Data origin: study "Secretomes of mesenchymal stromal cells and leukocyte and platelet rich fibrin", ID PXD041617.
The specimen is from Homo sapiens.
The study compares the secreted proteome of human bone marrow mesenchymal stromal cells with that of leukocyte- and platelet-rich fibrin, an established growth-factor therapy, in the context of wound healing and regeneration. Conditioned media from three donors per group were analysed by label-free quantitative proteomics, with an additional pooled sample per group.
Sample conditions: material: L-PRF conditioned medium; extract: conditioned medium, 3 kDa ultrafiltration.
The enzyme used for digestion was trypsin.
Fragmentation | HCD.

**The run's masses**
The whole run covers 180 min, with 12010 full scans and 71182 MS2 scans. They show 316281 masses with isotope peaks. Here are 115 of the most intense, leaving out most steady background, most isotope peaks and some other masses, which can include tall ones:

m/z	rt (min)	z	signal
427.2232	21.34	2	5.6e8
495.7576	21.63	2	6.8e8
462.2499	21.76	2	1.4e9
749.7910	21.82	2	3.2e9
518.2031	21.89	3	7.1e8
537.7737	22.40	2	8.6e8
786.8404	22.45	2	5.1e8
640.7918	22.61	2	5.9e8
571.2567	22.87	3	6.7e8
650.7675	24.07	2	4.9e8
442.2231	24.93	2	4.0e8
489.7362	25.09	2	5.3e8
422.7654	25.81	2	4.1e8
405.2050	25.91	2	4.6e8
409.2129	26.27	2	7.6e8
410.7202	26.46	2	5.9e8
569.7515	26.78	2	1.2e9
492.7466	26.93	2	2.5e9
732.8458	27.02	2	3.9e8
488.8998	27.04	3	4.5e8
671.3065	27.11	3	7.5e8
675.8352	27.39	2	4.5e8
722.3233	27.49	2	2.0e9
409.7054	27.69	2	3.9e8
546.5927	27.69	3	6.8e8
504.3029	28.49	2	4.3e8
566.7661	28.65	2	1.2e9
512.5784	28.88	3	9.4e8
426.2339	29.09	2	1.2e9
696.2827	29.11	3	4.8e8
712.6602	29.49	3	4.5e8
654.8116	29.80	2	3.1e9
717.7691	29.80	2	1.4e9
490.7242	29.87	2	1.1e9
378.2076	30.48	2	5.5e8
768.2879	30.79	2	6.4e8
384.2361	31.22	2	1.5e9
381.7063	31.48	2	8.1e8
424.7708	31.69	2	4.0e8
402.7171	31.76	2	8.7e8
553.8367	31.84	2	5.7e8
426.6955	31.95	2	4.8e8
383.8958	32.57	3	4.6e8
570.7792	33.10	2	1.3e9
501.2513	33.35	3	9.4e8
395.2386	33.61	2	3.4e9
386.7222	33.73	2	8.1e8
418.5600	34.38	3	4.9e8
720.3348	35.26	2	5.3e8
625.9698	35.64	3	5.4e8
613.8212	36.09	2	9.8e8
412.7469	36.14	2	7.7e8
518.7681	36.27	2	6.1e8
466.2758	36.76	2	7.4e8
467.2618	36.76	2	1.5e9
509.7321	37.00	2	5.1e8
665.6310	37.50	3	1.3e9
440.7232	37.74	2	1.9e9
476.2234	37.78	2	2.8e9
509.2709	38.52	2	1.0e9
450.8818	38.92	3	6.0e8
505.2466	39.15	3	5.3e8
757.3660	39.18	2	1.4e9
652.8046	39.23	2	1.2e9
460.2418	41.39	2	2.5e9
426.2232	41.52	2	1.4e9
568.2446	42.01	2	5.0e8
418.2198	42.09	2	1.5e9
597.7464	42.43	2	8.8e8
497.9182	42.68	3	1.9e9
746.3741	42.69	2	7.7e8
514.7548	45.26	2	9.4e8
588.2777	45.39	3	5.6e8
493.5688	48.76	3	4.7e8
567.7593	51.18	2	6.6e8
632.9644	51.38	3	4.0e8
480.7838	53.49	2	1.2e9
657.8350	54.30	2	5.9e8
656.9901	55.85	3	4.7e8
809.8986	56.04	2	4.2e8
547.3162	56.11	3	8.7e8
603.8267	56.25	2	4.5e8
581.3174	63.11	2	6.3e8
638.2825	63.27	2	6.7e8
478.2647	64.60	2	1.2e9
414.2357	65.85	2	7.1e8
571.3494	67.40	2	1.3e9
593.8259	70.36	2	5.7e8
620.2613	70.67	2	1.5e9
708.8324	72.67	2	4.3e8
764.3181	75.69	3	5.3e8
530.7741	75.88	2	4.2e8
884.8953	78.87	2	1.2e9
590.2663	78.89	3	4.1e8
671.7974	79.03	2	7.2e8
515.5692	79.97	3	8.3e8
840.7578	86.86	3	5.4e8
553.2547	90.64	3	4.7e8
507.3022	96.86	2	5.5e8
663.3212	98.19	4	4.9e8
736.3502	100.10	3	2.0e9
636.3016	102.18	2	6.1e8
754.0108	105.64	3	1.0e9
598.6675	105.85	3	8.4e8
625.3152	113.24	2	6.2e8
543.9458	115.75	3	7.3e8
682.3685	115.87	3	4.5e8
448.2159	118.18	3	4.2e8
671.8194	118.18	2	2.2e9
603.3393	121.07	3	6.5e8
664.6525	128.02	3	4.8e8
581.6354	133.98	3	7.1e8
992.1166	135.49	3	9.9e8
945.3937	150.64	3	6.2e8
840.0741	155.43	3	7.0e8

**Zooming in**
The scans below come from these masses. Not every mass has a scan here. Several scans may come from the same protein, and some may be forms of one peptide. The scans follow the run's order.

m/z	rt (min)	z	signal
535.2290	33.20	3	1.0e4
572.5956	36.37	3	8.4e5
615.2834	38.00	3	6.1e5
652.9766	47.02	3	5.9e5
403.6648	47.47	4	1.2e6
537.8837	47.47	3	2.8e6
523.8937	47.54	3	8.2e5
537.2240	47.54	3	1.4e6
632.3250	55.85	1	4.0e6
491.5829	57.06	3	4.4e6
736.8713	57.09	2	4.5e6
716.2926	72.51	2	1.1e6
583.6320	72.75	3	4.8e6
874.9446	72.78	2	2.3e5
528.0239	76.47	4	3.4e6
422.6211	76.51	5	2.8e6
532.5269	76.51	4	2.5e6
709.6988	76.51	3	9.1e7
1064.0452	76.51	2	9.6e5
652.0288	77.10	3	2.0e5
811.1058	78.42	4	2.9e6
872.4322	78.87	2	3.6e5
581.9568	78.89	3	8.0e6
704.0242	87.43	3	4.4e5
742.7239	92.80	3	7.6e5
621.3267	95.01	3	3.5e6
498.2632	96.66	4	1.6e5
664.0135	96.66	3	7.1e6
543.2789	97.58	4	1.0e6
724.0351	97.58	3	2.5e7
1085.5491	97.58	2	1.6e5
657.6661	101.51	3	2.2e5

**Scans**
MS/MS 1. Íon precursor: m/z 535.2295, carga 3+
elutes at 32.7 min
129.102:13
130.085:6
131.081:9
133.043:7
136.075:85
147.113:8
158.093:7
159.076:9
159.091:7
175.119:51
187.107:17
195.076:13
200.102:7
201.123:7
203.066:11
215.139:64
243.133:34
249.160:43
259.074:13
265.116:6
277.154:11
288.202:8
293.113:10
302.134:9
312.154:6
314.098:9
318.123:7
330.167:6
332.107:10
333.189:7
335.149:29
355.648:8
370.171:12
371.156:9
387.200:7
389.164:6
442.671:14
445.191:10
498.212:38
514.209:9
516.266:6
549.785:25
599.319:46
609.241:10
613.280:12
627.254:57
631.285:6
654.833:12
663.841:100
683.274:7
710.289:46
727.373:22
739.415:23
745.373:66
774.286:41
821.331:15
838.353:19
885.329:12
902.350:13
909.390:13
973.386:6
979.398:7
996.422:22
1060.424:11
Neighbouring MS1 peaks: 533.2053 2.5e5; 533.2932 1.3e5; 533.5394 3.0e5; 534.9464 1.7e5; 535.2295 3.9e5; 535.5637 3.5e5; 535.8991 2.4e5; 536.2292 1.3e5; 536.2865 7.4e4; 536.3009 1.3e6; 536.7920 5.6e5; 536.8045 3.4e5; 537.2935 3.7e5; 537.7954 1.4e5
Possible sequences: {"LESDVSAQM(ox)EYC(cam)R": "firm"}
Protein: Fibrinogen beta chain (FGB, P02675)
Ions assigned: 175.119 y1 | 335.149 y2 | 498.212 y3 | 627.254 y4 | 774.286 y5 | 902.350 y6 | 973.386 y7 | 1060.424 y8 | 243.133 b2 | 330.167 b3 | 445.191 b4 | 631.285 b6 | 158.093 y1-NH3 | 318.123 y2-NH3 | 609.241 y4-H2O | 710.289 y5-CH4SO | 838.353 y6-CH4SO | 885.329 y6-NH3 | 442.671 y6-H2O 2+ | 909.390 y7-CH4SO | 996.422 y8-CH4SO | 312.154 b3-H2O | 613.280 b6-H2O | 215.139 a2 | 131.081 internal-SA-CO | 159.076 internal-SA | 187.107 internal-VS | 200.102 internal-AQ | 203.066 internal-SD | 265.116 internal-EY-CO | 293.113 internal-EY | 302.134 internal-SDV | 314.098 internal-ESD-H2O | 332.107 internal-ESD | 389.164 internal-SDVS | 133.043 imm(C(cam)) | 136.075 imm(Y)

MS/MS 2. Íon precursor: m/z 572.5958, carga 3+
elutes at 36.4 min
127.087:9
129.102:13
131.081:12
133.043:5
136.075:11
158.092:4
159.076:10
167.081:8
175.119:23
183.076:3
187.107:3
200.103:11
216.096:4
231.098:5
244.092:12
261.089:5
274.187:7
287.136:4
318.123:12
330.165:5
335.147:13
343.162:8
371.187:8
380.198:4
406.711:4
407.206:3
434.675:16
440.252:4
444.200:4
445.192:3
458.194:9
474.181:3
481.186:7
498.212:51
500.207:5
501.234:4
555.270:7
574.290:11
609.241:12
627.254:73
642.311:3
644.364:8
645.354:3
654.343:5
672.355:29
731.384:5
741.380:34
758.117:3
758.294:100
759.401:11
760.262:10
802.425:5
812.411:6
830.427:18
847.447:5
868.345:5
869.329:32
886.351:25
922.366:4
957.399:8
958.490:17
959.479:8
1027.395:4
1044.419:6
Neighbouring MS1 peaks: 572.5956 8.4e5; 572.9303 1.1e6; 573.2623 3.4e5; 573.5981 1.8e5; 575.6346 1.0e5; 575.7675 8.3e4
Relative to scan 1, the neutral mass is about 112.10 Da heavier. The peaks in common include that scan's y1, y2, y3 and y4.
Possible sequences: {"KLESDVSAQMEYC(cam)R": "firm"}
Protein: Fibrinogen beta chain (FGB, P02675)
Ions assigned: 175.119 y1 | 335.147 y2 | 498.212 y3 | 627.254 y4 | 758.294 y5 | 886.351 y6 | 957.399 y7 | 1044.419 y8 | 672.355 b6 | 380.198 b7 2+ | 830.427 b8 | 958.490 b9 | 158.092 y1-NH3 | 318.123 y2-NH3 | 481.186 y3-NH3 | 609.241 y4-H2O | 868.345 y6-H2O | 869.329 y6-NH3 | 434.675 y6-H2O 2+ | 1027.395 y8-NH3 | 440.252 b4-H2O | 555.270 b5-H2O | 654.343 b6-H2O | 741.380 b7-H2O | 371.187 b7-H2O 2+ | 812.411 b8-H2O | 406.711 b8-H2O 2+ | 407.206 b8-NH3 2+ | 644.364 a6 | 802.425 a8 | 131.081 internal-SA-CO | 159.076 internal-SA | 187.107 internal-VS | 200.103 internal-AQ | 261.089 internal-ME | 287.136 internal-SAQ | 330.165 internal-LES | 445.192 internal-LESD | 133.043 imm(C(cam)) | 136.075 imm(Y)

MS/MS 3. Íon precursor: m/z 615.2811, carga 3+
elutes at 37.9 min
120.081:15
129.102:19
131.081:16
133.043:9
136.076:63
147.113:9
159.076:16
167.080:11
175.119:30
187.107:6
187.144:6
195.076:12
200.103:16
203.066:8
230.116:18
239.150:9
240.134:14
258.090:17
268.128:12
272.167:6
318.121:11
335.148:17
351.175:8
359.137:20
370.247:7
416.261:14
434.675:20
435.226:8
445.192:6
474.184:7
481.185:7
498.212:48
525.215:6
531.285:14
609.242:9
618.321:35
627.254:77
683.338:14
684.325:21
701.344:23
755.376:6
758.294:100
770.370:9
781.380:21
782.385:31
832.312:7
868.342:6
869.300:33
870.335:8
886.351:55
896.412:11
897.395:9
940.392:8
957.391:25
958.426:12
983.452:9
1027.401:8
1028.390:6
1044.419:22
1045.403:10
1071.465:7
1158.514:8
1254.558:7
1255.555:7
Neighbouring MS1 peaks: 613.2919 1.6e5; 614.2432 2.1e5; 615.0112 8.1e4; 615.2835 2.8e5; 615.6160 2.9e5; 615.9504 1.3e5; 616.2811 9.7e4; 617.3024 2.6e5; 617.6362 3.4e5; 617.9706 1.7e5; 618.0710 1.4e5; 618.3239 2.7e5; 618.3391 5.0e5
Against scan 2, this peptide measures about 128.06 Da heavier. The peaks in common include scan 2's y1, y2, y3, y4, y5, y6, y7 and y8.
Possible sequences: {"QKLESDVSAQMEYC(cam)R": "firm"}
Protein: Fibrinogen beta chain (FGB, P02675)
Ions assigned: 175.119 y1 | 335.148 y2 | 498.212 y3 | 627.254 y4 | 758.294 y5 | 886.351 y6 | 957.391 y7 | 1044.419 y8 | 370.247 b3 | 701.344 b6 | 351.175 b6 2+ | 318.121 y2-NH3 | 481.185 y3-NH3 | 609.242 y4-H2O | 868.342 y6-H2O | 434.675 y6-H2O 2+ | 1027.401 y8-NH3 | 239.150 b2-H2O | 240.134 b2-NH3 | 120.081 b2-H2O 2+ | 683.338 b6-H2O | 131.081 internal-SA-CO | 159.076 internal-SA | 187.107 internal-VS | 200.103 internal-AQ | 203.066 internal-SD | 445.192 internal-LESD | 133.043 imm(C(cam)) | 136.076 imm(Y)

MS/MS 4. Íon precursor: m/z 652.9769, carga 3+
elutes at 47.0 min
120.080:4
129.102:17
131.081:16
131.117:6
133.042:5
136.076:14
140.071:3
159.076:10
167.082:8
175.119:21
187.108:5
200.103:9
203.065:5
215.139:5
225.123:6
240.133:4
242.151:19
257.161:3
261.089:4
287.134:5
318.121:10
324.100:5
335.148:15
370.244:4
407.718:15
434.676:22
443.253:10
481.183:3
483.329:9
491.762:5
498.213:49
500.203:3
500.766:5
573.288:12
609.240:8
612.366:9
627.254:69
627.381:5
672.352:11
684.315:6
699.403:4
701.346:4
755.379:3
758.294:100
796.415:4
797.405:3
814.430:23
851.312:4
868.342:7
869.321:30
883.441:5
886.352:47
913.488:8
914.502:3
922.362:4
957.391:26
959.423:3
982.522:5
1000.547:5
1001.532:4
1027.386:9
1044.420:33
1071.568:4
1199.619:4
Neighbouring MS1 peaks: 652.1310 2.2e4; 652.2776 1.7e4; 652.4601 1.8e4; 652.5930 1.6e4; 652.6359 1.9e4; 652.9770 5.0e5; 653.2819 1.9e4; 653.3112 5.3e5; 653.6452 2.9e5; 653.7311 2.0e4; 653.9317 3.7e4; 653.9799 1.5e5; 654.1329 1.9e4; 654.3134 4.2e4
Relative to scan 3, this peptide measures about 113.09 Da heavier. The peaks in common include scan 3's y1, y2, y3, y4, y5, y6, y7 and y8. Moved by the same mass, divided by the ion's charge: that scan's b3 to 483.329 (b4 here), b6 to 814.430 (b7 here), b6 2+ to 407.718 (b7 2+ here).
Possible sequences: {"IQKLESDVSAQMEYC(cam)R": "firm"}
Protein: Fibrinogen beta chain (FGB, P02675)
Ions assigned: 175.119 y1 | 335.148 y2 | 498.213 y3 | 627.254 y4 | 758.294 y5 | 886.352 y6 | 957.391 y7 | 1044.420 y8 | 242.151 b2 | 370.244 b3 | 483.329 b4 | 612.366 b5 | 699.403 b6 | 814.430 b7 | 407.718 b7 2+ | 913.488 b8 | 500.766 b9 2+ | 1071.568 b10 | 1199.619 b11 | 318.121 y2-NH3 | 481.183 y3-NH3 | 609.240 y4-H2O | 868.342 y6-H2O | 869.321 y6-NH3 | 434.676 y6-H2O 2+ | 1027.386 y8-NH3 | 225.123 b2-NH3 | 796.415 b7-H2O | 797.405 b7-NH3 | 982.522 b9-H2O | 491.762 b9-H2O 2+ | 131.081 internal-SA-CO | 159.076 internal-SA | 187.108 internal-VS | 200.103 internal-AQ | 203.065 internal-SD | 257.161 internal-QK | 261.089 internal-ME | 287.134 internal-SAQ | 324.100 internal-YC(cam) | 133.042 imm(C(cam)) | 136.076 imm(Y)

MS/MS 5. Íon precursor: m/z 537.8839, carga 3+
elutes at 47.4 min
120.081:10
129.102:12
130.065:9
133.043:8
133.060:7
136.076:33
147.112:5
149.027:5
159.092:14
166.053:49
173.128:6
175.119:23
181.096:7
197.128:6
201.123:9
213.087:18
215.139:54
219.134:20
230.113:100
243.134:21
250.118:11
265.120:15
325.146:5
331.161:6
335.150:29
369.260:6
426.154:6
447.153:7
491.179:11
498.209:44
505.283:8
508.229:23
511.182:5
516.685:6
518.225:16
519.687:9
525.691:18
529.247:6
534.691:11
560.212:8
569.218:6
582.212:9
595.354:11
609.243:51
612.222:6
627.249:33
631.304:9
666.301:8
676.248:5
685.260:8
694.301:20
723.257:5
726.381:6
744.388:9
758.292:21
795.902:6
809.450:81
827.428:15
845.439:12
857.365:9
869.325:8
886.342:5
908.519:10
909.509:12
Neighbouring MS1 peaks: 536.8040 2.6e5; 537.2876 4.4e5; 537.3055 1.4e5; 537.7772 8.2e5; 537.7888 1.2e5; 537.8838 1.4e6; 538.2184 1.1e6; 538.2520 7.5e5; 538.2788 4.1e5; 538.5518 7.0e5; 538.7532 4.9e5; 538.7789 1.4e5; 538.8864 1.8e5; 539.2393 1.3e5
Possible sequences: unknown

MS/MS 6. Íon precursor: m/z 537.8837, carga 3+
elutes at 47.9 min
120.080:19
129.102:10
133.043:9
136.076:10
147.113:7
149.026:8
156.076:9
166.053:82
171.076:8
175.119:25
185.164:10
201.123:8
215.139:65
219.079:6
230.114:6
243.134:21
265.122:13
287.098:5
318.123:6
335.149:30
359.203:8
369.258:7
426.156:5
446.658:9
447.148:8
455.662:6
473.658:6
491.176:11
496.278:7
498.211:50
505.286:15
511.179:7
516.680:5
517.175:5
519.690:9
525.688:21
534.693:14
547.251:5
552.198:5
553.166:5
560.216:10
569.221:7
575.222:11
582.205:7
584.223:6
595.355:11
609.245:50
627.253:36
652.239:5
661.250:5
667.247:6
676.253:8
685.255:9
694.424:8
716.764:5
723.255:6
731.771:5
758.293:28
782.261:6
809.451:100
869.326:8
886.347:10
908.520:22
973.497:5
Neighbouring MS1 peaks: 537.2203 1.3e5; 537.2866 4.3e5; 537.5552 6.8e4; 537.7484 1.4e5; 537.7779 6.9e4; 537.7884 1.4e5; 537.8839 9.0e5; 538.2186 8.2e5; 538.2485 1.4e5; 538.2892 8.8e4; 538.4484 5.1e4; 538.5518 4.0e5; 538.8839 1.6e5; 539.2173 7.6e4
Against scan 1, the neutral mass is about 7.96 Da heavier. The peaks in common include scan 1's b2, y1, y2 and y3. Shifted by that mass: scan 1's y5 to 782.261.
Possible sequences: {"LESDVSAQMEYC(cam)R plus an aluminium ion in place of three protons (+23.958 Da), site not determined": "good"}
Protein: Fibrinogen beta chain (FGB, P02675)
Ions assigned: 175.119 y1 | 335.149 y2 | 498.211 y3 | 782.261 y5 | 455.662 y6 2+ | 491.176 y7 2+ | 534.693 y8 2+ | 584.223 y9 2+ | 685.255 y11 2+ | 243.134 b2 | 318.123 y2-NH3 | 446.658 y6-H2O 2+ | 447.148 y6-NH3 2+ | 525.688 y8-H2O 2+ | 575.222 y9-H2O 2+ | 676.253 y11-H2O 2+ | 215.139 a2 | 133.043 imm(C(cam)) | 136.076 imm(Y)

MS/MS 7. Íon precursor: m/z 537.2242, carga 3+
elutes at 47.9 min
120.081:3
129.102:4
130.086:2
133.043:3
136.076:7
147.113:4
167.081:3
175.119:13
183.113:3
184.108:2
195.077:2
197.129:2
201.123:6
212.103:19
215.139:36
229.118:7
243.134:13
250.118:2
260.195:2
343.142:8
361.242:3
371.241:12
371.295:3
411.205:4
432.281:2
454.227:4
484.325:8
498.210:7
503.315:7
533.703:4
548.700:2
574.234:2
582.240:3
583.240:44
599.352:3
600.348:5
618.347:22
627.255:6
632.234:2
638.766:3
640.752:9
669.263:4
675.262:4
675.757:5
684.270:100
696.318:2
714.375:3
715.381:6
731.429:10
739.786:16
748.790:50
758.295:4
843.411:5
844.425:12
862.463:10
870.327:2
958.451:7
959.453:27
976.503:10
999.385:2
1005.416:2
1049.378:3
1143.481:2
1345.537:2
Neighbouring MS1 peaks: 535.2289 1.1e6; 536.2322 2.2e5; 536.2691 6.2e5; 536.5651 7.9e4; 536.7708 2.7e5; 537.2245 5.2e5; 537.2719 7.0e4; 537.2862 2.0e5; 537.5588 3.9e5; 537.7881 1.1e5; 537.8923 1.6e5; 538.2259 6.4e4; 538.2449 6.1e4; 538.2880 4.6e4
Compared with scan 6, the neutral mass is about 1.98 Da lighter. Shared peaks include that scan's b2, y1 and y3. Moved by the same mass, divided by the ion's charge: that scan's y11 2+ to 684.270.
Possible sequences: {"LESDVSAQMEYC(cam)R with a sodium ion in place of a proton (+21.982 Da) (unlocalised)": "good"}
Protein: Fibrinogen beta chain (FGB, P02675)
Ions assigned: 175.119 y1 | 498.210 y3 | 627.255 y4 | 758.295 y5 | 1143.481 y9 | 640.752 y10 2+ | 684.270 y11 2+ | 748.790 y12 2+ | 243.134 b2 | 632.234 y10-NH3 2+ | 675.262 y11-H2O 2+ | 675.757 y11-NH3 2+ | 739.786 y12-H2O 2+ | 215.139 a2 | 133.043 imm(C(cam)) | 136.076 imm(Y)

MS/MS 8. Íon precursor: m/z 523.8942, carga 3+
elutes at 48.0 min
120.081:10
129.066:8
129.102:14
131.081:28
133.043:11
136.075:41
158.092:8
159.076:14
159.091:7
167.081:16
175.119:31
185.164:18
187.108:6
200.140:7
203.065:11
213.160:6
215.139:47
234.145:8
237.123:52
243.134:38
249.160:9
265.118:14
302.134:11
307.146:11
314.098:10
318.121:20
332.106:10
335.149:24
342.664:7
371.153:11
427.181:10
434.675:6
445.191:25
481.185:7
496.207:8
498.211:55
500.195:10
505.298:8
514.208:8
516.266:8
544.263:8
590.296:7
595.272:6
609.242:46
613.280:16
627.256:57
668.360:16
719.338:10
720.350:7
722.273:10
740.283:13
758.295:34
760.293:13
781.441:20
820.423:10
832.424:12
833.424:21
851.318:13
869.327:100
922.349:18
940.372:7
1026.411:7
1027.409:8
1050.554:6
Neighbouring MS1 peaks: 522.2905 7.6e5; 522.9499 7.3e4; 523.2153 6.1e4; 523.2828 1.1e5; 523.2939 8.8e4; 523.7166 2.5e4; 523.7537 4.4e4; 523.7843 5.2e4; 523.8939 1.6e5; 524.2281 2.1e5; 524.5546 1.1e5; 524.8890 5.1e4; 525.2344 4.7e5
Relative to scan 1, the neutral mass is about 34.01 Da lighter. Shared peaks include scan 1's b2, b4, y1, y2, y3 and y4. Moved by the same mass: that scan's y8 to 1026.411.
Possible sequences: {"LESDVS(-h2o)AQMEYC(cam)R": "fair", "LESDVSAQME(-h2o)YC(cam)R": "speculative"}
The peaks do not settle the modification site.
Protein: Fibrinogen beta chain (FGB, P02675)
Ions assigned under the best match: 175.119 y1 | 335.149 y2 | 498.211 y3 | 627.256 y4 | 758.295 y5 | 1026.411 y8 | 243.134 b2 | 445.191 b4 | 544.263 b5 | 613.280 b6 | 158.092 y1-NH3 | 318.121 y2-NH3 | 481.185 y3-NH3 | 609.242 y4-H2O | 740.283 y5-H2O | 869.327 y6-NH3 | 434.675 y6-H2O 2+ | 940.372 y7-NH3 | 427.181 b4-H2O | 595.272 b6-H2O | 215.139 a2 | 516.266 a5 | 203.065 internal-SD | 302.134 internal-SDV | 314.098 internal-ESD-H2O | 332.106 internal-ESD | 371.153 internal-SDVS(-h2o) | 133.043 imm(C(cam)) | 136.075 imm(Y) | 1027.409 y8 13C

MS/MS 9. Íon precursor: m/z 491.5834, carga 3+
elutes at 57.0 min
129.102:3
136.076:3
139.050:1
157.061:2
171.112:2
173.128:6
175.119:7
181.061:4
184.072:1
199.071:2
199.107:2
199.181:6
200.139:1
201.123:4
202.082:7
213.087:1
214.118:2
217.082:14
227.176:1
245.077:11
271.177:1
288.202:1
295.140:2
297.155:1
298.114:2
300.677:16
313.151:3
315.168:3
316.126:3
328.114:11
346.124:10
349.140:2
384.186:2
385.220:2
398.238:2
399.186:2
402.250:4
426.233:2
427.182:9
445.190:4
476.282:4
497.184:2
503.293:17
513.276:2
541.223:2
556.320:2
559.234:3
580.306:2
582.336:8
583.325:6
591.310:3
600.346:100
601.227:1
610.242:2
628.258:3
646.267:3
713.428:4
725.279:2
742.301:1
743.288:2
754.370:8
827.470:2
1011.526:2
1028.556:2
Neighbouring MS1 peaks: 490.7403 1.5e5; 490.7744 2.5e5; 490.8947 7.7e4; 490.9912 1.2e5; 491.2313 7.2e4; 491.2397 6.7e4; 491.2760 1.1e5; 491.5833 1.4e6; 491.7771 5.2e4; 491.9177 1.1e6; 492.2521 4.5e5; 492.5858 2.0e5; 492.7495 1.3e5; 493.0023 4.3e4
Possible sequences: {"DETVNSNIPTNLR": "firm"}
Protein: Fibrinogen beta chain (FGB, P02675)
Ions assigned: 175.119 y1 | 288.202 y2 | 402.250 y3 | 503.293 y4 | 600.346 y5 | 300.677 y5 2+ | 713.428 y6 | 827.470 y7 | 1028.556 y9 | 245.077 b2 | 346.124 b3 | 445.190 b4 | 559.234 b5 | 646.267 b6 | 271.177 y2-NH3 | 385.220 y3-NH3 | 582.336 y5-H2O | 583.325 y5-NH3 | 1011.526 y9-NH3 | 328.114 b3-H2O | 427.182 b4-H2O | 541.223 b5-H2O | 628.258 b6-H2O | 742.301 b7-H2O | 743.288 b7-NH3 | 217.082 a2 | 171.112 internal-PT-CO | 173.128 internal-TV-CO | 184.072 internal-NS-H2O | 199.107 internal-PT | 201.123 internal-TV | 202.082 internal-NS | 214.118 internal-VN | 295.140 internal-PTN-H2O | 297.155 internal-TVN-H2O | 298.114 internal-NSN-H2O | 313.151 internal-PTN | 315.168 internal-TVN | 316.126 internal-NSN | 426.233 internal-NIPT

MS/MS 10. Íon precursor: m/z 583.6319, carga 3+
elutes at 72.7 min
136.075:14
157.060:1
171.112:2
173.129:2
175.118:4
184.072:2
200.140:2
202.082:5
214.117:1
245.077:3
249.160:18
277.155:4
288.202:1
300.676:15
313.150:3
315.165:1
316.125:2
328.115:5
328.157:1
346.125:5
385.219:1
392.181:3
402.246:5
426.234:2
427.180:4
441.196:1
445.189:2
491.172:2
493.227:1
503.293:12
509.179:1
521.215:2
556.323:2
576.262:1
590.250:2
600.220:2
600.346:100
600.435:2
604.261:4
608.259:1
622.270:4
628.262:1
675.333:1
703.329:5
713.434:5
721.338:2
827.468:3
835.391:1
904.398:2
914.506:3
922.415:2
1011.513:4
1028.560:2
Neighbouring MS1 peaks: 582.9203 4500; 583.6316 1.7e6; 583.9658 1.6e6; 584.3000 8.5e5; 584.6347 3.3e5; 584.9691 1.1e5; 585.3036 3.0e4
Relative to scan 9, the neutral mass is about 276.15 Da heavier. Recurring here: scan 9's y1, y2, y3, y4, y5, y5 2+, y6 and y7. Shifted by that mass: scan 9's b3 to 622.270 (b5 here), b4 to 721.338 (b6 here), b5 to 835.391 (b7 here), b6 to 922.415 (b8 here).
Possible sequences: {"YIDETVNSNIPTNLR": "firm"}
Protein: Fibrinogen beta chain (FGB, P02675)
Ions assigned: 175.118 y1 | 288.202 y2 | 402.246 y3 | 503.293 y4 | 600.346 y5 | 300.676 y5 2+ | 713.434 y6 | 827.468 y7 | 914.506 y8 | 277.155 b2 | 392.181 b3 | 622.270 b5 | 721.338 b6 | 835.391 b7 | 922.415 b8 | 385.219 y3-NH3 | 1011.513 y9-NH3 | 604.261 b5-H2O | 703.329 b6-H2O | 904.398 b8-H2O | 249.160 a2 | 184.072 internal-NS-H2O | 202.082 internal-NS | 214.117 internal-VN | 245.077 internal-DE | 313.150 internal-PTN | 315.165 internal-TVN | 316.125 internal-NSN | 328.115 internal-DET-H2O | 346.125 internal-DET | 426.234 internal-NIPT | 136.075 imm(Y)

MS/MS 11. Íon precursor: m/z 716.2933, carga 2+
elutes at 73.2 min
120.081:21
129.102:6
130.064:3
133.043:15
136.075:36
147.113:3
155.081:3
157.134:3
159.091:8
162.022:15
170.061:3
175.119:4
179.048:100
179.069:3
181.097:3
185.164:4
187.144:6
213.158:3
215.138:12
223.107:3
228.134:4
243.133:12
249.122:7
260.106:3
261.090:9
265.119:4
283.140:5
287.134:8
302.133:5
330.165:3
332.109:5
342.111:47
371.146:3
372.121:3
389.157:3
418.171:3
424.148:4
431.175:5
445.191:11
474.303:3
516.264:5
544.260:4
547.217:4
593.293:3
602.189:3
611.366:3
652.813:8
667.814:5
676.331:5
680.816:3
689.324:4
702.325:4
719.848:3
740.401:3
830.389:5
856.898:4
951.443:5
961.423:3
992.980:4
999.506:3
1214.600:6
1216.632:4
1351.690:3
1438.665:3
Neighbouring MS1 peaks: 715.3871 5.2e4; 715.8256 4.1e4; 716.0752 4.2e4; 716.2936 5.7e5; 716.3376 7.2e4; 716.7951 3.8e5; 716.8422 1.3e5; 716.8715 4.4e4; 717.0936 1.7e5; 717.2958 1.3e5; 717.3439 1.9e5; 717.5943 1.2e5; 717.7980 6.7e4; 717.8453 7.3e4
Compared with scan 1, the neutral mass is about 172.09 Da lighter. Shared peaks include that scan's b2, b3 and b4. Shifted by that mass: that scan's y5 to 602.189 (y4 here).
Possible sequences: {"LESDVSAQMEYC(cam)": "firm"}
Protein: Fibrinogen beta chain (FGB, P02675)
Ions assigned: 179.048 y1 | 342.111 y2 | 602.189 y4 | 243.133 b2 | 330.165 b3 | 445.191 b4 | 544.260 b5 | 702.325 b7 | 830.389 b8 | 961.423 b9 | 215.138 a2 | 516.264 a5 | 260.106 internal-QM | 261.090 internal-ME | 287.134 internal-SAQ | 302.133 internal-SDV | 332.109 internal-ESD | 418.171 internal-SAQM | 431.175 internal-ESDV | 133.043 imm(C(cam)) | 136.075 imm(Y)

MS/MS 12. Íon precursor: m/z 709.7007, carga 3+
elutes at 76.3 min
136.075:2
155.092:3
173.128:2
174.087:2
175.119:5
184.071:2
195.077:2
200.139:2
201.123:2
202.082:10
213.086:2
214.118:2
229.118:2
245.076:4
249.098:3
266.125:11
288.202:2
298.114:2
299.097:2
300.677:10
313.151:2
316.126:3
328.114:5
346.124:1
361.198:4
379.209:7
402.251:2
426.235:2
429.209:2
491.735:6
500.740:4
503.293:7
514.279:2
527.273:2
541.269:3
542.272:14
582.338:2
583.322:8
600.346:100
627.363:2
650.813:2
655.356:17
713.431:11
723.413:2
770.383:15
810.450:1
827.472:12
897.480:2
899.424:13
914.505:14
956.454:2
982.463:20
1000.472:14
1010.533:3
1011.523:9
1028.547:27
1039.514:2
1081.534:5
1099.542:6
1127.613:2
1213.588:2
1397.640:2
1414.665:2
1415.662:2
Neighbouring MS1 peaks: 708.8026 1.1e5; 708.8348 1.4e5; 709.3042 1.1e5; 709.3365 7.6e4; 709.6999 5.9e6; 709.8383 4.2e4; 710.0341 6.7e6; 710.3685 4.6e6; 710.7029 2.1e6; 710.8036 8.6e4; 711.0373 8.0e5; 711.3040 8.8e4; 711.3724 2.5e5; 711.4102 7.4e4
Compared with scan 10, this peptide measures about 378.21 Da heavier. The peaks in common include scan 10's y1, y2, y4, y5, y5 2+, y6, y7 and y8. Shifted by that mass: scan 10's b2 to 655.356 (b5 here), b3 to 770.383 (b6 here), b5 to 1000.472 (b8 here), b6 to 1099.542 (b9 here), b7 to 1213.588 (b10 here).
Possible sequences: {"HQLYIDETVNSNIPTNLR": "firm"}
Protein: Fibrinogen beta chain (FGB, P02675)
Ions assigned: 175.119 y1 | 288.202 y2 | 503.293 y4 | 600.346 y5 | 300.677 y5 2+ | 713.431 y6 | 827.472 y7 | 914.505 y8 | 1028.547 y9 | 1127.613 y10 | 266.125 b2 | 379.209 b3 | 542.272 b4 | 655.356 b5 | 770.383 b6 | 899.424 b7 | 1000.472 b8 | 500.740 b8 2+ | 1099.542 b9 | 1213.588 b10 | 650.813 b11 2+ | 1414.665 b12 | 582.338 y5-H2O | 583.322 y5-NH3 | 810.450 y7-NH3 | 897.480 y8-NH3 | 1010.533 y9-H2O | 1011.523 y9-NH3 | 249.098 b2-NH3 | 361.198 b3-H2O | 982.463 b8-H2O | 491.735 b8-H2O 2+ | 1081.534 b9-H2O | 541.269 b9-H2O 2+ | 1397.640 b12-NH3 | 514.279 a4 | 627.363 a5 | 173.128 internal-TV-CO | 174.087 internal-NS-CO | 184.071 internal-NS-H2O | 201.123 internal-TV | 202.082 internal-NS | 214.118 internal-VN | 229.118 internal-ID | 245.076 internal-DE | 298.114 internal-NSN-H2O | 313.151 internal-PTN | 316.126 internal-NSN | 328.114 internal-DET-H2O | 346.124 internal-DET | 426.235 internal-NIPT | 429.209 internal-NSNI | 136.075 imm(Y) | 1415.662 b12 13C

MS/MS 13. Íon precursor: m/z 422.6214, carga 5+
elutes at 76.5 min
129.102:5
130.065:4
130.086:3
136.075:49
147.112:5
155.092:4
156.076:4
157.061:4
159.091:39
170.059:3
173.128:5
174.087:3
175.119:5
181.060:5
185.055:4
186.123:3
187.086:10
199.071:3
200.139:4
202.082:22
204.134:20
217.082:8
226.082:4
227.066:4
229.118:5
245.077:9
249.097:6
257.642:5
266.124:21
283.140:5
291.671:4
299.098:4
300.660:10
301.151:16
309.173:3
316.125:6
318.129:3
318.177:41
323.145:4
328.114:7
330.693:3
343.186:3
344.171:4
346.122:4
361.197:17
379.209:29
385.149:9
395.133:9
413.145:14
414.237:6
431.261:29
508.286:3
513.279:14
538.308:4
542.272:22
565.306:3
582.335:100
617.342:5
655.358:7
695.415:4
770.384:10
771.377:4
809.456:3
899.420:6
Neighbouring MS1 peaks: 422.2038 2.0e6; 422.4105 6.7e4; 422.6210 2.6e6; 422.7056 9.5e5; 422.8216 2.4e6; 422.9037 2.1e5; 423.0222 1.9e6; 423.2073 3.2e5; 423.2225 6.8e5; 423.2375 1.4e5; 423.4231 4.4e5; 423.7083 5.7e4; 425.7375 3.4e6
Relative to scan 12, this peptide measures about 18.01 Da lighter. Recurring here: that scan's b2, b3, b4, b5, b6, b7 and y1. Moved by the same mass, divided by the ion's charge: scan 12's y5 to 582.335, y5 2+ to 291.671, y6 to 695.415, y7 to 809.456.
Possible sequences: {"HQLYIDETVNSNIPT(-h2o)NLR": "good"}
Protein: Fibrinogen beta chain (FGB, P02675)
Ions assigned: 175.119 y1 | 582.335 y5 | 291.671 y5 2+ | 695.415 y6 | 809.456 y7 | 266.124 b2 | 379.209 b3 | 542.272 b4 | 655.358 b5 | 770.384 b6 | 899.420 b7 | 565.306 y5-NH3 | 249.097 b2-NH3 | 361.197 b3-H2O | 174.087 internal-NS-CO | 202.082 internal-NS | 217.082 internal-DE-CO | 227.066 internal-DE-H2O | 229.118 internal-ID | 245.077 internal-DE | 283.140 internal-VNS-H2O | 301.151 internal-VNS | 316.125 internal-NSN | 328.114 internal-DET-H2O | 346.122 internal-DET | 136.075 imm(Y)

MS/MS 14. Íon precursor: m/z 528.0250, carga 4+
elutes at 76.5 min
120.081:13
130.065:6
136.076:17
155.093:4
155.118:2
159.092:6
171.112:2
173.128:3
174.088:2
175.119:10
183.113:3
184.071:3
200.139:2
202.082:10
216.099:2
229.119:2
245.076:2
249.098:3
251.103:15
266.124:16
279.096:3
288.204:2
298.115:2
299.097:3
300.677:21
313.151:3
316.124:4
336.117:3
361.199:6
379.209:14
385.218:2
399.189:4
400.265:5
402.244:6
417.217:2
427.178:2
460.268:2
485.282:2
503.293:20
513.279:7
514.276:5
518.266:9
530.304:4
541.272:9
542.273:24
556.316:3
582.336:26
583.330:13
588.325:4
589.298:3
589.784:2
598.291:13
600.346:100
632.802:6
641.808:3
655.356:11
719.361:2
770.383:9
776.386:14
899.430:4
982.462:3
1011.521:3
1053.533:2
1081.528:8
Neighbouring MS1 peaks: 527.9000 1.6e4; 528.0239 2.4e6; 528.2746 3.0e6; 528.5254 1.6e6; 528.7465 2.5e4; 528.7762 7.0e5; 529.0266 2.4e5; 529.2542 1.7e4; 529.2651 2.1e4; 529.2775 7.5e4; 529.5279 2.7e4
Same neutral mass as scan 13, in a different charge state and at about the same time. A modification may sit on another residue here, which would move the fragments between the two sites. The peaks in common include scan 13's b2, b3, b4, b5, b6, b7 and y1.
Possible sequences: {"HQLYIDET(-h2o)VNSNIPTNLR": "good"}
Protein: Fibrinogen beta chain (FGB, P02675)
Ions assigned: 175.119 y1 | 288.204 y2 | 402.244 y3 | 503.293 y4 | 600.346 y5 | 300.677 y5 2+ | 266.124 b2 | 379.209 b3 | 542.273 b4 | 655.356 b5 | 770.383 b6 | 899.430 b7 | 982.462 b8 | 1081.528 b9 | 541.272 b9 2+ | 598.291 b10 2+ | 641.808 b11 2+ | 385.218 y3-NH3 | 485.282 y4-H2O | 582.336 y5-H2O | 1011.521 y9-NH3 | 249.098 b2-NH3 | 361.199 b3-H2O | 632.802 b11-H2O 2+ | 514.276 a4 | 1053.533 a9 | 155.118 internal-T(-h2o)V-CO | 174.088 internal-NS-CO | 183.113 internal-T(-h2o)V | 184.071 internal-NS-H2O | 202.082 internal-NS | 216.099 internal-TN | 229.119 internal-ID | 245.076 internal-DE | 298.115 internal-NSN-H2O | 313.151 internal-PTN | 316.124 internal-NSN | 136.076 imm(Y)

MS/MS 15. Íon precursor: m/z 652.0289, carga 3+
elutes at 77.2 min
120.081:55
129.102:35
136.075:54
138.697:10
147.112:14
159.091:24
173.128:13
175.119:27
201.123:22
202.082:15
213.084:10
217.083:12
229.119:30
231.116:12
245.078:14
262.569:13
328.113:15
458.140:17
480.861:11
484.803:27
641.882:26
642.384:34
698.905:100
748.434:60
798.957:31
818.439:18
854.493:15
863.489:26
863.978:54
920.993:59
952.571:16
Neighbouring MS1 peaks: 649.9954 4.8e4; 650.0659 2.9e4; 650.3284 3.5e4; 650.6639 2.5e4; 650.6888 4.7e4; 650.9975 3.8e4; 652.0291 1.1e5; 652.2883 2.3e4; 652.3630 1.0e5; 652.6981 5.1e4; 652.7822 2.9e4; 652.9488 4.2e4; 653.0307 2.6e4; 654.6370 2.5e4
Possible sequences: {"IDETVNSNIPTNLRVLR": "firm"}
Protein: Fibrinogen beta chain (FGB, P02675)
Ions assigned: 175.119 y1 | 484.803 y8 2+ | 641.882 y11 2+ | 698.905 y12 2+ | 748.434 y13 2+ | 798.957 y14 2+ | 863.489 y15 2+ | 920.993 y16 2+ | 229.119 b2 | 201.123 a2 | 202.082 internal-NS | 217.083 internal-DE-CO | 245.078 internal-DE | 642.384 y11 2+ 13C

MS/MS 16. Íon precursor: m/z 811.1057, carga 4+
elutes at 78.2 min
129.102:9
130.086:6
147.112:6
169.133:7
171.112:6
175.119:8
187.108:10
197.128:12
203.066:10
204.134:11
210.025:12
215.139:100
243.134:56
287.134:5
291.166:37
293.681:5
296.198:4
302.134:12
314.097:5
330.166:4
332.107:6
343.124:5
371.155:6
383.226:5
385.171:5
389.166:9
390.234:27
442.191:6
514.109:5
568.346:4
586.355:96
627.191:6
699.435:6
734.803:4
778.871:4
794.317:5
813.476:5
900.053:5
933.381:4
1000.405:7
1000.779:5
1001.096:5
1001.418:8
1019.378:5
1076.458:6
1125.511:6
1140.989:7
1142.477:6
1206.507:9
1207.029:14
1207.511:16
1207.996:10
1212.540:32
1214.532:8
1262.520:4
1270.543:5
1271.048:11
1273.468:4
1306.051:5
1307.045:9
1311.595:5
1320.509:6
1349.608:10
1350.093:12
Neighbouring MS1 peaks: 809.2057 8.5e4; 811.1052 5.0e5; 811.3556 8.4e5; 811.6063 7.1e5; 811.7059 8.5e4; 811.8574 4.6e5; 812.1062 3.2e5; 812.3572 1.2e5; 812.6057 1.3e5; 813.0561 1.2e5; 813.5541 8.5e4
Possible sequences: {"LESDVSAQM(ox)EYC(cam)RTPC(cam)TVSC(cam)NIPVVSGK with a calcium ion in place of two protons (+37.947 Da); the site is not settled": "speculative", "LESDVSAQMEYC(cam)RTP(ox)C(cam)TVSC(cam)NIPVVSGK with a calcium ion in place of two protons (+37.947 Da); the site is not settled": "speculative"}
The peaks do not settle the modification site.
Protein: Fibrinogen beta chain (FGB, P02675), if the peptide is right
Ions assigned under the best match: 147.112 y1 | 204.134 y2 | 291.166 y3 | 390.234 y4 | 586.355 y6 | 293.681 y6 2+ | 699.435 y7 | 813.476 y8 | 1206.507 y20 2+ | 1270.543 y21 2+ | 1306.051 y22 2+ | 900.053 y23 3+ | 243.134 b2 | 330.166 b3 | 129.102 y1-H2O | 130.086 y1-NH3 | 187.108 y2-NH3 | 568.346 y6-H2O | 215.139 a2 | 169.133 internal-PV-CO | 197.128 internal-PV | 203.066 internal-SD | 287.134 internal-SAQ | 296.198 internal-PVV | 302.134 internal-SDV | 314.097 internal-ESD-H2O | 332.107 internal-ESD | 383.226 internal-PVVS | 389.166 internal-SDVS | 1271.048 y21 2+ 13C

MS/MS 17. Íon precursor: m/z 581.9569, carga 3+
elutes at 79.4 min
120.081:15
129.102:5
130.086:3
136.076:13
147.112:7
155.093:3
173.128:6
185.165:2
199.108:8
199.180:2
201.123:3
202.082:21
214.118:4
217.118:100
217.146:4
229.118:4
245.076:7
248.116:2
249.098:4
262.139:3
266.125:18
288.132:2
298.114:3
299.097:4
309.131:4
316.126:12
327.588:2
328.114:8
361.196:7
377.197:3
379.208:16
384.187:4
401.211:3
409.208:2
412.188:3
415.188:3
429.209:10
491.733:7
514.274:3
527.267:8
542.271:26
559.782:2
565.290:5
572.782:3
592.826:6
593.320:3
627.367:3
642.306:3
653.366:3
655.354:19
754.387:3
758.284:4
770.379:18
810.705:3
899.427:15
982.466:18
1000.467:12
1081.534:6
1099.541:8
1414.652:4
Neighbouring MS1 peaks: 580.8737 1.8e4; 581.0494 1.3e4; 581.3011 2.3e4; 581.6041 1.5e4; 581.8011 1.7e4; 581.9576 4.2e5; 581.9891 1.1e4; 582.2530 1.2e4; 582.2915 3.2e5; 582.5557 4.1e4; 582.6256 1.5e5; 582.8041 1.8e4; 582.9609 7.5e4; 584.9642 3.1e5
Against scan 12, the neutral mass is about 383.23 Da lighter. The peaks in common include scan 12's b3, b4, b5, b6, b7, b8, b9 and b12. Moved by the same mass: that scan's y5 to 217.118 (y2 here).
Possible sequences: {"HQLYIDETVNSNIPT": "firm"}
Protein: Fibrinogen beta chain (FGB, P02675)
Ions assigned: 217.118 y2 | 266.125 b2 | 379.208 b3 | 542.271 b4 | 655.354 b5 | 770.379 b6 | 899.427 b7 | 1000.467 b8 | 1099.541 b9 | 1414.652 b12 | 199.108 y2-H2O | 248.116 b2-H2O | 249.098 b2-NH3 | 361.196 b3-H2O | 982.466 b8-H2O | 491.733 b8-H2O 2+ | 1081.534 b9-H2O | 514.274 a4 | 173.128 internal-TV-CO | 201.123 internal-TV | 202.082 internal-NS | 214.118 internal-VN | 229.118 internal-ID | 245.076 internal-DE | 298.114 internal-NSN-H2O | 316.126 internal-NSN | 429.209 internal-NSNI | 136.076 imm(Y)

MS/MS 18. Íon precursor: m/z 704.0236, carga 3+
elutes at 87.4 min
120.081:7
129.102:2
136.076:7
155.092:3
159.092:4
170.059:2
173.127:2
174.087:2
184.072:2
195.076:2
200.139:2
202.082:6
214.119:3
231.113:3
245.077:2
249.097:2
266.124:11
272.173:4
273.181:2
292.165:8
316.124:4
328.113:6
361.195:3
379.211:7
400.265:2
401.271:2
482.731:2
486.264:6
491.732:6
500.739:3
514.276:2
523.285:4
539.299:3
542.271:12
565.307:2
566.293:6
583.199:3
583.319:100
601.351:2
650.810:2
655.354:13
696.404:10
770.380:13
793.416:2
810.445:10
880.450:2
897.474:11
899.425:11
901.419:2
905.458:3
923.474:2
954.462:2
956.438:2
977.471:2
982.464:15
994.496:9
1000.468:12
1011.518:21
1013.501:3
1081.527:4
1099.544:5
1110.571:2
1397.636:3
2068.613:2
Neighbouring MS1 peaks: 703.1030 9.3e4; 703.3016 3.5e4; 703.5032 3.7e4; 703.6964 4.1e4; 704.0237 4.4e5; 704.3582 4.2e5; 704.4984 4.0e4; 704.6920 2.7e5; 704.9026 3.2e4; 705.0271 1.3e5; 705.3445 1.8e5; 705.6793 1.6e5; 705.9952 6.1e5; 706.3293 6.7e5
Against scan 12, the neutral mass is about 17.03 Da lighter. Recurring here: scan 12's b4, b5, b6, b7, b8, b8 2+, b9 and b11 2+. Shifted by that mass, divided by the ion's charge: scan 12's y4 to 486.264, y5 to 583.319, y5 2+ to 292.165, y6 to 696.404, y7 to 810.445.
Possible sequences: {"HQLYIDETVNSNIPTN(-nh3)LR": "fair"}
Protein: Fibrinogen beta chain (FGB, P02675), if the peptide is right
Ions assigned: 486.264 y4 | 583.319 y5 | 292.165 y5 2+ | 696.404 y6 | 810.445 y7 | 897.474 y8 | 1011.518 y9 | 266.124 b2 | 379.211 b3 | 542.271 b4 | 655.354 b5 | 770.380 b6 | 899.425 b7 | 1000.468 b8 | 500.739 b8 2+ | 1099.544 b9 | 650.810 b11 2+ | 565.307 y5-H2O | 566.293 y5-NH3 | 793.416 y7-NH3 | 880.450 y8-NH3 | 994.496 y9-NH3 | 249.097 b2-NH3 | 361.195 b3-H2O | 982.464 b8-H2O | 491.732 b8-H2O 2+ | 1081.527 b9-H2O | 1397.636 b12-NH3 | 514.276 a4 | 174.087 internal-NS-CO | 184.072 internal-NS-H2O | 202.082 internal-NS | 214.119 internal-VN | 245.077 internal-DE | 316.124 internal-NSN | 136.076 imm(Y)

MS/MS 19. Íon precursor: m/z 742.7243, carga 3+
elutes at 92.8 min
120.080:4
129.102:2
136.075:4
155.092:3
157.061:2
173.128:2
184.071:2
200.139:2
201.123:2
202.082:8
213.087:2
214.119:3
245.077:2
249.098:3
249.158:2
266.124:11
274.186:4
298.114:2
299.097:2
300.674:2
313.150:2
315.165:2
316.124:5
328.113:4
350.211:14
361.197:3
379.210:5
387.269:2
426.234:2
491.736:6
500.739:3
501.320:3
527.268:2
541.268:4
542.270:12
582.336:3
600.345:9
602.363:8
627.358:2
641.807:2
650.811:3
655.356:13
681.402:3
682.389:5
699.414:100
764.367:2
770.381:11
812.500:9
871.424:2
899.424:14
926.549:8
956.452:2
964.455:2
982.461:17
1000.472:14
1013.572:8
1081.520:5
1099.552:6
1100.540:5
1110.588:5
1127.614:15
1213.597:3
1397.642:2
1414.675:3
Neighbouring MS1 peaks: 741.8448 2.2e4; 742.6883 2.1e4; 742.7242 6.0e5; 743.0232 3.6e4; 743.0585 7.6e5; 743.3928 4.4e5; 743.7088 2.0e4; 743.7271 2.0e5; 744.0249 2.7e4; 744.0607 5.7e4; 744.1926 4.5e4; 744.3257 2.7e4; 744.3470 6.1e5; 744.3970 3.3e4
Compared with scan 12, this peptide measures about 99.07 Da heavier. Shared peaks include scan 12's b5, b6, b7, b8, b8 2+, b9, b10 and b11 2+. Shifted by that mass, divided by the ion's charge: that scan's y1 to 274.186 (y2 here), y2 to 387.269 (y3 here), y4 to 602.363 (y5 here), y5 to 699.414 (y6 here), y5 2+ to 350.211 (y6 2+ here).
Possible sequences: {"HQLYIDETVNSNIPTNLRV": "firm"}
Protein: Fibrinogen beta chain (FGB, P02675)
Ions assigned: 274.186 y2 | 387.269 y3 | 501.320 y4 | 602.363 y5 | 699.414 y6 | 350.211 y6 2+ | 812.500 y7 | 926.549 y8 | 1013.572 y9 | 1127.614 y10 | 266.124 b2 | 379.210 b3 | 542.270 b4 | 655.356 b5 | 770.381 b6 | 899.424 b7 | 1000.472 b8 | 500.739 b8 2+ | 1099.552 b9 | 1213.597 b10 | 650.811 b11 2+ | 764.367 b13 2+ | 681.402 y6-H2O | 682.389 y6-NH3 | 1110.588 y10-NH3 | 249.098 b2-NH3 | 361.197 b3-H2O | 982.461 b8-H2O | 491.736 b8-H2O 2+ | 1081.520 b9-H2O | 541.268 b9-H2O 2+ | 641.807 b11-H2O 2+ | 1397.642 b12-NH3 | 627.358 a5 | 871.424 a7 | 173.128 internal-TV-CO | 184.071 internal-NS-H2O | 201.123 internal-TV | 202.082 internal-NS | 214.119 internal-VN | 245.077 internal-DE | 298.114 internal-NSN-H2O | 313.150 internal-PTN | 315.165 internal-TVN | 316.124 internal-NSN | 426.234 internal-NIPT | 582.336 internal-PTNLR | 136.075 imm(Y)

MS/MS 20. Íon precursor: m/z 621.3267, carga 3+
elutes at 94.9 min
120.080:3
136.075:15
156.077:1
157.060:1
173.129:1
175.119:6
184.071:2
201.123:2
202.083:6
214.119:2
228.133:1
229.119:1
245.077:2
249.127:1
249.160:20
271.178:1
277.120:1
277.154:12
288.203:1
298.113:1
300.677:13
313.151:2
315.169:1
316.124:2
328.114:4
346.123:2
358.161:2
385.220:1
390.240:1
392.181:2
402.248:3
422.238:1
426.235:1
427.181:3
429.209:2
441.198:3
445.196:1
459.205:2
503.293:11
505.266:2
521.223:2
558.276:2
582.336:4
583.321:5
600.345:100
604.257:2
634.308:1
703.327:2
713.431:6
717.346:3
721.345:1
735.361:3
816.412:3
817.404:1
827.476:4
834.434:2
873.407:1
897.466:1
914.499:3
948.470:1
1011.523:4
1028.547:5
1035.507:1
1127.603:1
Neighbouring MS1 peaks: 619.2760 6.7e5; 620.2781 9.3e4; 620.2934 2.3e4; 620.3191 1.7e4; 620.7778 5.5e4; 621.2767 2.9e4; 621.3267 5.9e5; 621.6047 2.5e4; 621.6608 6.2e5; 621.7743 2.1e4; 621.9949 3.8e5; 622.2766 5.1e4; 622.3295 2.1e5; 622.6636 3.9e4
Compared with scan 10, this peptide measures about 113.08 Da heavier. Shared peaks include that scan's y2, y3, y4, y5, y5 2+, y6, y7 and y8. Moved by the same mass: scan 10's b2 to 390.240 (b3 here), b3 to 505.266 (b4 here), b5 to 735.361 (b6 here), b6 to 834.434 (b7 here), b7 to 948.470 (b8 here).
Possible sequences: {"LYIDETVNSNIPTNLR": "firm"}
Protein: Fibrinogen beta chain (FGB, P02675)
Ions assigned: 175.119 y1 | 288.203 y2 | 402.248 y3 | 503.293 y4 | 600.345 y5 | 300.677 y5 2+ | 713.431 y6 | 827.476 y7 | 914.499 y8 | 1028.547 y9 | 1127.603 y10 | 277.154 b2 | 390.240 b3 | 505.266 b4 | 634.308 b5 | 735.361 b6 | 834.434 b7 | 948.470 b8 | 1035.507 b9 | 271.178 y2-NH3 | 385.220 y3-NH3 | 582.336 y5-H2O | 583.321 y5-NH3 | 897.466 y8-NH3 | 1011.523 y9-NH3 | 717.346 b6-H2O | 816.412 b7-H2O | 249.160 a2 | 173.129 internal-TV-CO | 184.071 internal-NS-H2O | 201.123 internal-TV | 202.083 internal-NS | 214.119 internal-VN | 228.133 internal-NI | 229.119 internal-ID | 245.077 internal-DE | 298.113 internal-NSN-H2O | 313.151 internal-PTN | 316.124 internal-NSN | 328.114 internal-DET-H2O | 346.123 internal-DET | 358.161 internal-IDE | 392.181 internal-YID | 426.235 internal-NIPT | 429.209 internal-NSNI | 445.196 internal-DETV | 459.205 internal-IDET | 521.223 internal-YIDE | 136.075 imm(Y)

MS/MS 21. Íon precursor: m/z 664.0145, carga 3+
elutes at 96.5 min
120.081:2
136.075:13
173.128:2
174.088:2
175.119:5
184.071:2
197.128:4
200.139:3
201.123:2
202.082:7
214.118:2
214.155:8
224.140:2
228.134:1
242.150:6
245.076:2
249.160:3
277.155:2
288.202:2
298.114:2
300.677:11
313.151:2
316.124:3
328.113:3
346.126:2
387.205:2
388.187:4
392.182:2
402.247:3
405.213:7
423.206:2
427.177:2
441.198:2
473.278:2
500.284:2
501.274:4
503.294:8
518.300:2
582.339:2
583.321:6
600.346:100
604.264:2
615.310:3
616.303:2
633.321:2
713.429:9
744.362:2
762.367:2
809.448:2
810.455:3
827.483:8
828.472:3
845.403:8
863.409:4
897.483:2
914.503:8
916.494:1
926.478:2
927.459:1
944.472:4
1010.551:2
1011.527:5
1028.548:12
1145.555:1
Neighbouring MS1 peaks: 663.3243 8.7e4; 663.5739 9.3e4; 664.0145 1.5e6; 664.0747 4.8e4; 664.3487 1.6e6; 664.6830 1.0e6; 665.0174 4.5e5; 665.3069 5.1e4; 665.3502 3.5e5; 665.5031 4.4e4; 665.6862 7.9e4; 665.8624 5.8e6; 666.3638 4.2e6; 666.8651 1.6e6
Relative to scan 20, the neutral mass is about 128.06 Da heavier. Recurring here: that scan's y2, y3, y4, y5, y5 2+, y6, y8 and y9. Shifted by that mass: that scan's b2 to 405.213 (b3 here), b3 to 518.300 (b4 here), b4 to 633.321 (b5 here), b5 to 762.367 (b6 here), b6 to 863.409 (b7 here).
Possible sequences: {"QLYIDETVNSNIPTNLR": "firm"}
Protein: Fibrinogen beta chain (FGB, P02675)
Ions assigned: 175.119 y1 | 288.202 y2 | 402.247 y3 | 503.294 y4 | 600.346 y5 | 300.677 y5 2+ | 713.429 y6 | 914.503 y8 | 1028.548 y9 | 242.150 b2 | 405.213 b3 | 518.300 b4 | 633.321 b5 | 762.367 b6 | 863.409 b7 | 582.339 y5-H2O | 583.321 y5-NH3 | 897.483 y8-NH3 | 1011.527 y9-NH3 | 224.140 b2-H2O | 387.205 b3-H2O | 388.187 b3-NH3 | 500.284 b4-H2O | 501.274 b4-NH3 | 615.310 b5-H2O | 616.303 b5-NH3 | 744.362 b6-H2O | 845.403 b7-H2O | 944.472 b8-H2O | 1145.555 b10-H2O | 214.155 a2 | 173.128 internal-TV-CO | 174.088 internal-NS-CO | 184.071 internal-NS-H2O | 200.139 internal-NI-CO | 201.123 internal-TV | 202.082 internal-NS | 214.118 internal-VN | 228.134 internal-NI | 245.076 internal-DE | 249.160 internal-LY-CO | 277.155 internal-LY | 298.114 internal-NSN-H2O | 313.151 internal-PTN | 316.124 internal-NSN | 328.113 internal-DET-H2O | 346.126 internal-DET | 392.182 internal-YID | 136.075 imm(Y)

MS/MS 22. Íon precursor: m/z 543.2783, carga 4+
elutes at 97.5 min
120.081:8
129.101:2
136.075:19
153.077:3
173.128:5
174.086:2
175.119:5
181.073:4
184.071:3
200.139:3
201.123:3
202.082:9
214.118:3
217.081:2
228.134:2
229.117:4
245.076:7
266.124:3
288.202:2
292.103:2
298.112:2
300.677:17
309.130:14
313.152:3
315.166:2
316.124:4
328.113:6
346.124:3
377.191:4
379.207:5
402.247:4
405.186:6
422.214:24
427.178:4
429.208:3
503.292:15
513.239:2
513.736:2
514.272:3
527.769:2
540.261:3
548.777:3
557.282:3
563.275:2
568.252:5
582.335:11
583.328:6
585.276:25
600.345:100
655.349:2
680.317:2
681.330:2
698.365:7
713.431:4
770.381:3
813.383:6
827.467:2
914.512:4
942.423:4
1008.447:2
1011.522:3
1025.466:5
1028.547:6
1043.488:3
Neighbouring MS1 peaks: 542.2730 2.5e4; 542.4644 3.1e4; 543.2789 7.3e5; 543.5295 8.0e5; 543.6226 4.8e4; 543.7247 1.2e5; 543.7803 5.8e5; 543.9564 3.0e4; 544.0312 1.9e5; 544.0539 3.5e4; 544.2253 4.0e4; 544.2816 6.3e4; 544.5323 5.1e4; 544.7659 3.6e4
Against scan 12, this peptide measures about 43.00 Da heavier. Recurring here: that scan's y2, y4, y5, y5 2+, y6, y7, y8 and y9. Shifted by that mass: that scan's b2 to 309.130, b3 to 422.214, b4 to 585.276, b5 to 698.365, b6 to 813.383.
Possible sequences: {"(carb)-HQLYIDETVNSNIPTNLR": "good"}
Protein: Fibrinogen beta chain (FGB, P02675)
Ions assigned: 175.119 y1 | 288.202 y2 | 402.247 y3 | 503.292 y4 | 600.345 y5 | 300.677 y5 2+ | 713.431 y6 | 827.467 y7 | 914.512 y8 | 1028.547 y9 | 181.073 b1 | 309.130 b2 | 422.214 b3 | 585.276 b4 | 698.365 b5 | 813.383 b6 | 942.423 b7 | 1043.488 b8 | 582.335 y5-H2O | 1011.522 y9-NH3 | 292.103 b2-NH3 | 405.186 b3-NH3 | 568.252 b4-NH3 | 681.330 b5-NH3 | 1025.466 b8-H2O | 513.239 b8-H2O 2+ | 513.736 b8-NH3 2+ | 153.077 a1 | 557.282 a4 | 173.128 internal-TV-CO | 174.086 internal-NS-CO | 184.071 internal-NS-H2O | 200.139 internal-NI-CO | 201.123 internal-TV | 202.082 internal-NS | 214.118 internal-VN | 217.081 internal-DE-CO | 228.134 internal-NI | 229.117 internal-ID | 245.076 internal-DE | 298.112 internal-NSN-H2O | 313.152 internal-PTN | 315.166 internal-TVN | 316.124 internal-NSN | 328.113 internal-DET-H2O | 346.124 internal-DET | 429.208 internal-NSNI | 136.075 imm(Y)

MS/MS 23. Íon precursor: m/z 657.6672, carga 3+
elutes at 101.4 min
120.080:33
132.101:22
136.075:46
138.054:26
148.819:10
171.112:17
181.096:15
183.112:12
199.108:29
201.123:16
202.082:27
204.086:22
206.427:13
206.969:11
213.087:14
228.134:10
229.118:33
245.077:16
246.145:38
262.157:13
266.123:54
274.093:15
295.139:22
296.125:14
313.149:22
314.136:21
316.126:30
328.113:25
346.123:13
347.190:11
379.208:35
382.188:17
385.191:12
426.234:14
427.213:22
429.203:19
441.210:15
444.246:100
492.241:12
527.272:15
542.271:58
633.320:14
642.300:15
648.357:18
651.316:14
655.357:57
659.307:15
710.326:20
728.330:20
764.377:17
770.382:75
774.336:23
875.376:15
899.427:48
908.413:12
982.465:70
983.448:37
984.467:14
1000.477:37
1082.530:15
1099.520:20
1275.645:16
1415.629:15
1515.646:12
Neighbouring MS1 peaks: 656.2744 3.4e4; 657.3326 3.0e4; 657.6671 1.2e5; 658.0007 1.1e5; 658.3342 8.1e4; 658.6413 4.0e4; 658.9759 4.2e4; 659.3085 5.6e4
Relative to scan 12, the neutral mass is about 156.10 Da lighter. Recurring here: scan 12's b2, b3, b4, b5, b6, b7 and b8. Moved by the same mass: scan 12's y2 to 132.101 (y1 here), y4 to 347.190 (y3 here), y5 to 444.246 (y4 here).
Possible sequences: {"HQLYIDETVNSNIPTNL": "firm"}
Protein: Fibrinogen beta chain (FGB, P02675)
Ions assigned: 132.101 y1 | 246.145 y2 | 347.190 y3 | 444.246 y4 | 266.123 b2 | 379.208 b3 | 542.271 b4 | 655.357 b5 | 770.382 b6 | 899.427 b7 | 1000.477 b8 | 764.377 b13 2+ | 228.134 y2-H2O | 229.118 y2-NH3 | 426.234 y4-H2O | 427.213 y4-NH3 | 441.210 b7-H2O 2+ | 982.465 b8-H2O | 983.448 b8-NH3 | 1082.530 b9-NH3 | 642.300 b11-NH3 2+ | 171.112 internal-PT-CO | 181.096 internal-PT-H2O | 183.112 internal-TV-H2O | 199.108 internal-PT | 201.123 internal-TV | 202.082 internal-NS | 245.077 internal-DE | 295.139 internal-PTN-H2O | 313.149 internal-PTN | 316.126 internal-NSN | 328.113 internal-DET-H2O | 346.123 internal-DET | 136.075 imm(Y)

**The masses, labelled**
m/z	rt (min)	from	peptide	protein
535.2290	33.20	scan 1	LESDVSAQM(ox)EYC(cam)R	FGB
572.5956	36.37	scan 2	KLESDVSAQMEYC(cam)R	FGB
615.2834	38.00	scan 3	QKLESDVSAQMEYC(cam)R	FGB
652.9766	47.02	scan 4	IQKLESDVSAQMEYC(cam)R	FGB
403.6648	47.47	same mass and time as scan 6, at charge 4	LESDVSAQMEYC(cam)R plus an aluminium ion in place of three protons (+23.958 Da), site not determined	FGB
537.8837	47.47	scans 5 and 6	LESDVSAQMEYC(cam)R with an aluminium ion in place of three protons (+23.958 Da) (unlocalised)	FGB
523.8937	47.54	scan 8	LESDVS(-h2o)AQMEYC(cam)R (site uncertain)	FGB
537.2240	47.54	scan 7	LESDVSAQMEYC(cam)R with a sodium ion in place of a proton (+21.982 Da); the site is not settled	FGB
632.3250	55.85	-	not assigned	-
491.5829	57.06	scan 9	DETVNSNIPTNLR	FGB
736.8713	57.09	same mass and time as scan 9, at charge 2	DETVNSNIPTNLR	FGB
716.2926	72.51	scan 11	LESDVSAQMEYC(cam)	FGB
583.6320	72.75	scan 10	YIDETVNSNIPTNLR	FGB
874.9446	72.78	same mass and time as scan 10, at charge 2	YIDETVNSNIPTNLR	FGB
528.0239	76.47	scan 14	HQLYIDET(-h2o)VNSNIPTNLR	FGB
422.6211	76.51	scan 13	HQLYIDETVNSNIPT(-h2o)NLR	FGB
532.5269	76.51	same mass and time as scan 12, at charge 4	HQLYIDETVNSNIPTNLR	FGB
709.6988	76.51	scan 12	HQLYIDETVNSNIPTNLR	FGB
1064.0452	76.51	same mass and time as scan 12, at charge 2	HQLYIDETVNSNIPTNLR	FGB
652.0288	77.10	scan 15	IDETVNSNIPTNLRVLR	FGB
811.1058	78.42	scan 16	LESDVSAQM(ox)EYC(cam)RTPC(cam)TVSC(cam)NIPVVSGK plus a calcium ion in place of two protons (+37.947 Da), site not determined (only a guess)	FGB, if the peptide is right
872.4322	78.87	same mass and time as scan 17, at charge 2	HQLYIDETVNSNIPT	FGB
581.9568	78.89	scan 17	HQLYIDETVNSNIPT	FGB
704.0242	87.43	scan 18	HQLYIDETVNSNIPTN(-nh3)LR (uncertain)	FGB, if the peptide is right
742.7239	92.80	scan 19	HQLYIDETVNSNIPTNLRV	FGB
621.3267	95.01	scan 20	LYIDETVNSNIPTNLR	FGB
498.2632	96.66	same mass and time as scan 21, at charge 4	QLYIDETVNSNIPTNLR	FGB
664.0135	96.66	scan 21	QLYIDETVNSNIPTNLR	FGB
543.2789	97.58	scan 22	(carb)-HQLYIDETVNSNIPTNLR	FGB
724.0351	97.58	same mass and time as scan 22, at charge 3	(carb)-HQLYIDETVNSNIPTNLR	FGB
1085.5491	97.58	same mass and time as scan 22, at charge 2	(carb)-HQLYIDETVNSNIPTNLR	FGB
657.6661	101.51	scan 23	HQLYIDETVNSNIPTNL	FGB

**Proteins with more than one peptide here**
- Scans 1, 2, 3, 4, 6, 7, 8, 9, 10, 11, 12, 13, 14, 15, 17, 19, 20, 21, 22 and 23: 14 peptides of Fibrinogen beta chain (FGB, P02675). These scans cover residues 179-199 and 209-224 of its 491 residues. Scans 16 and 18 may belong here too.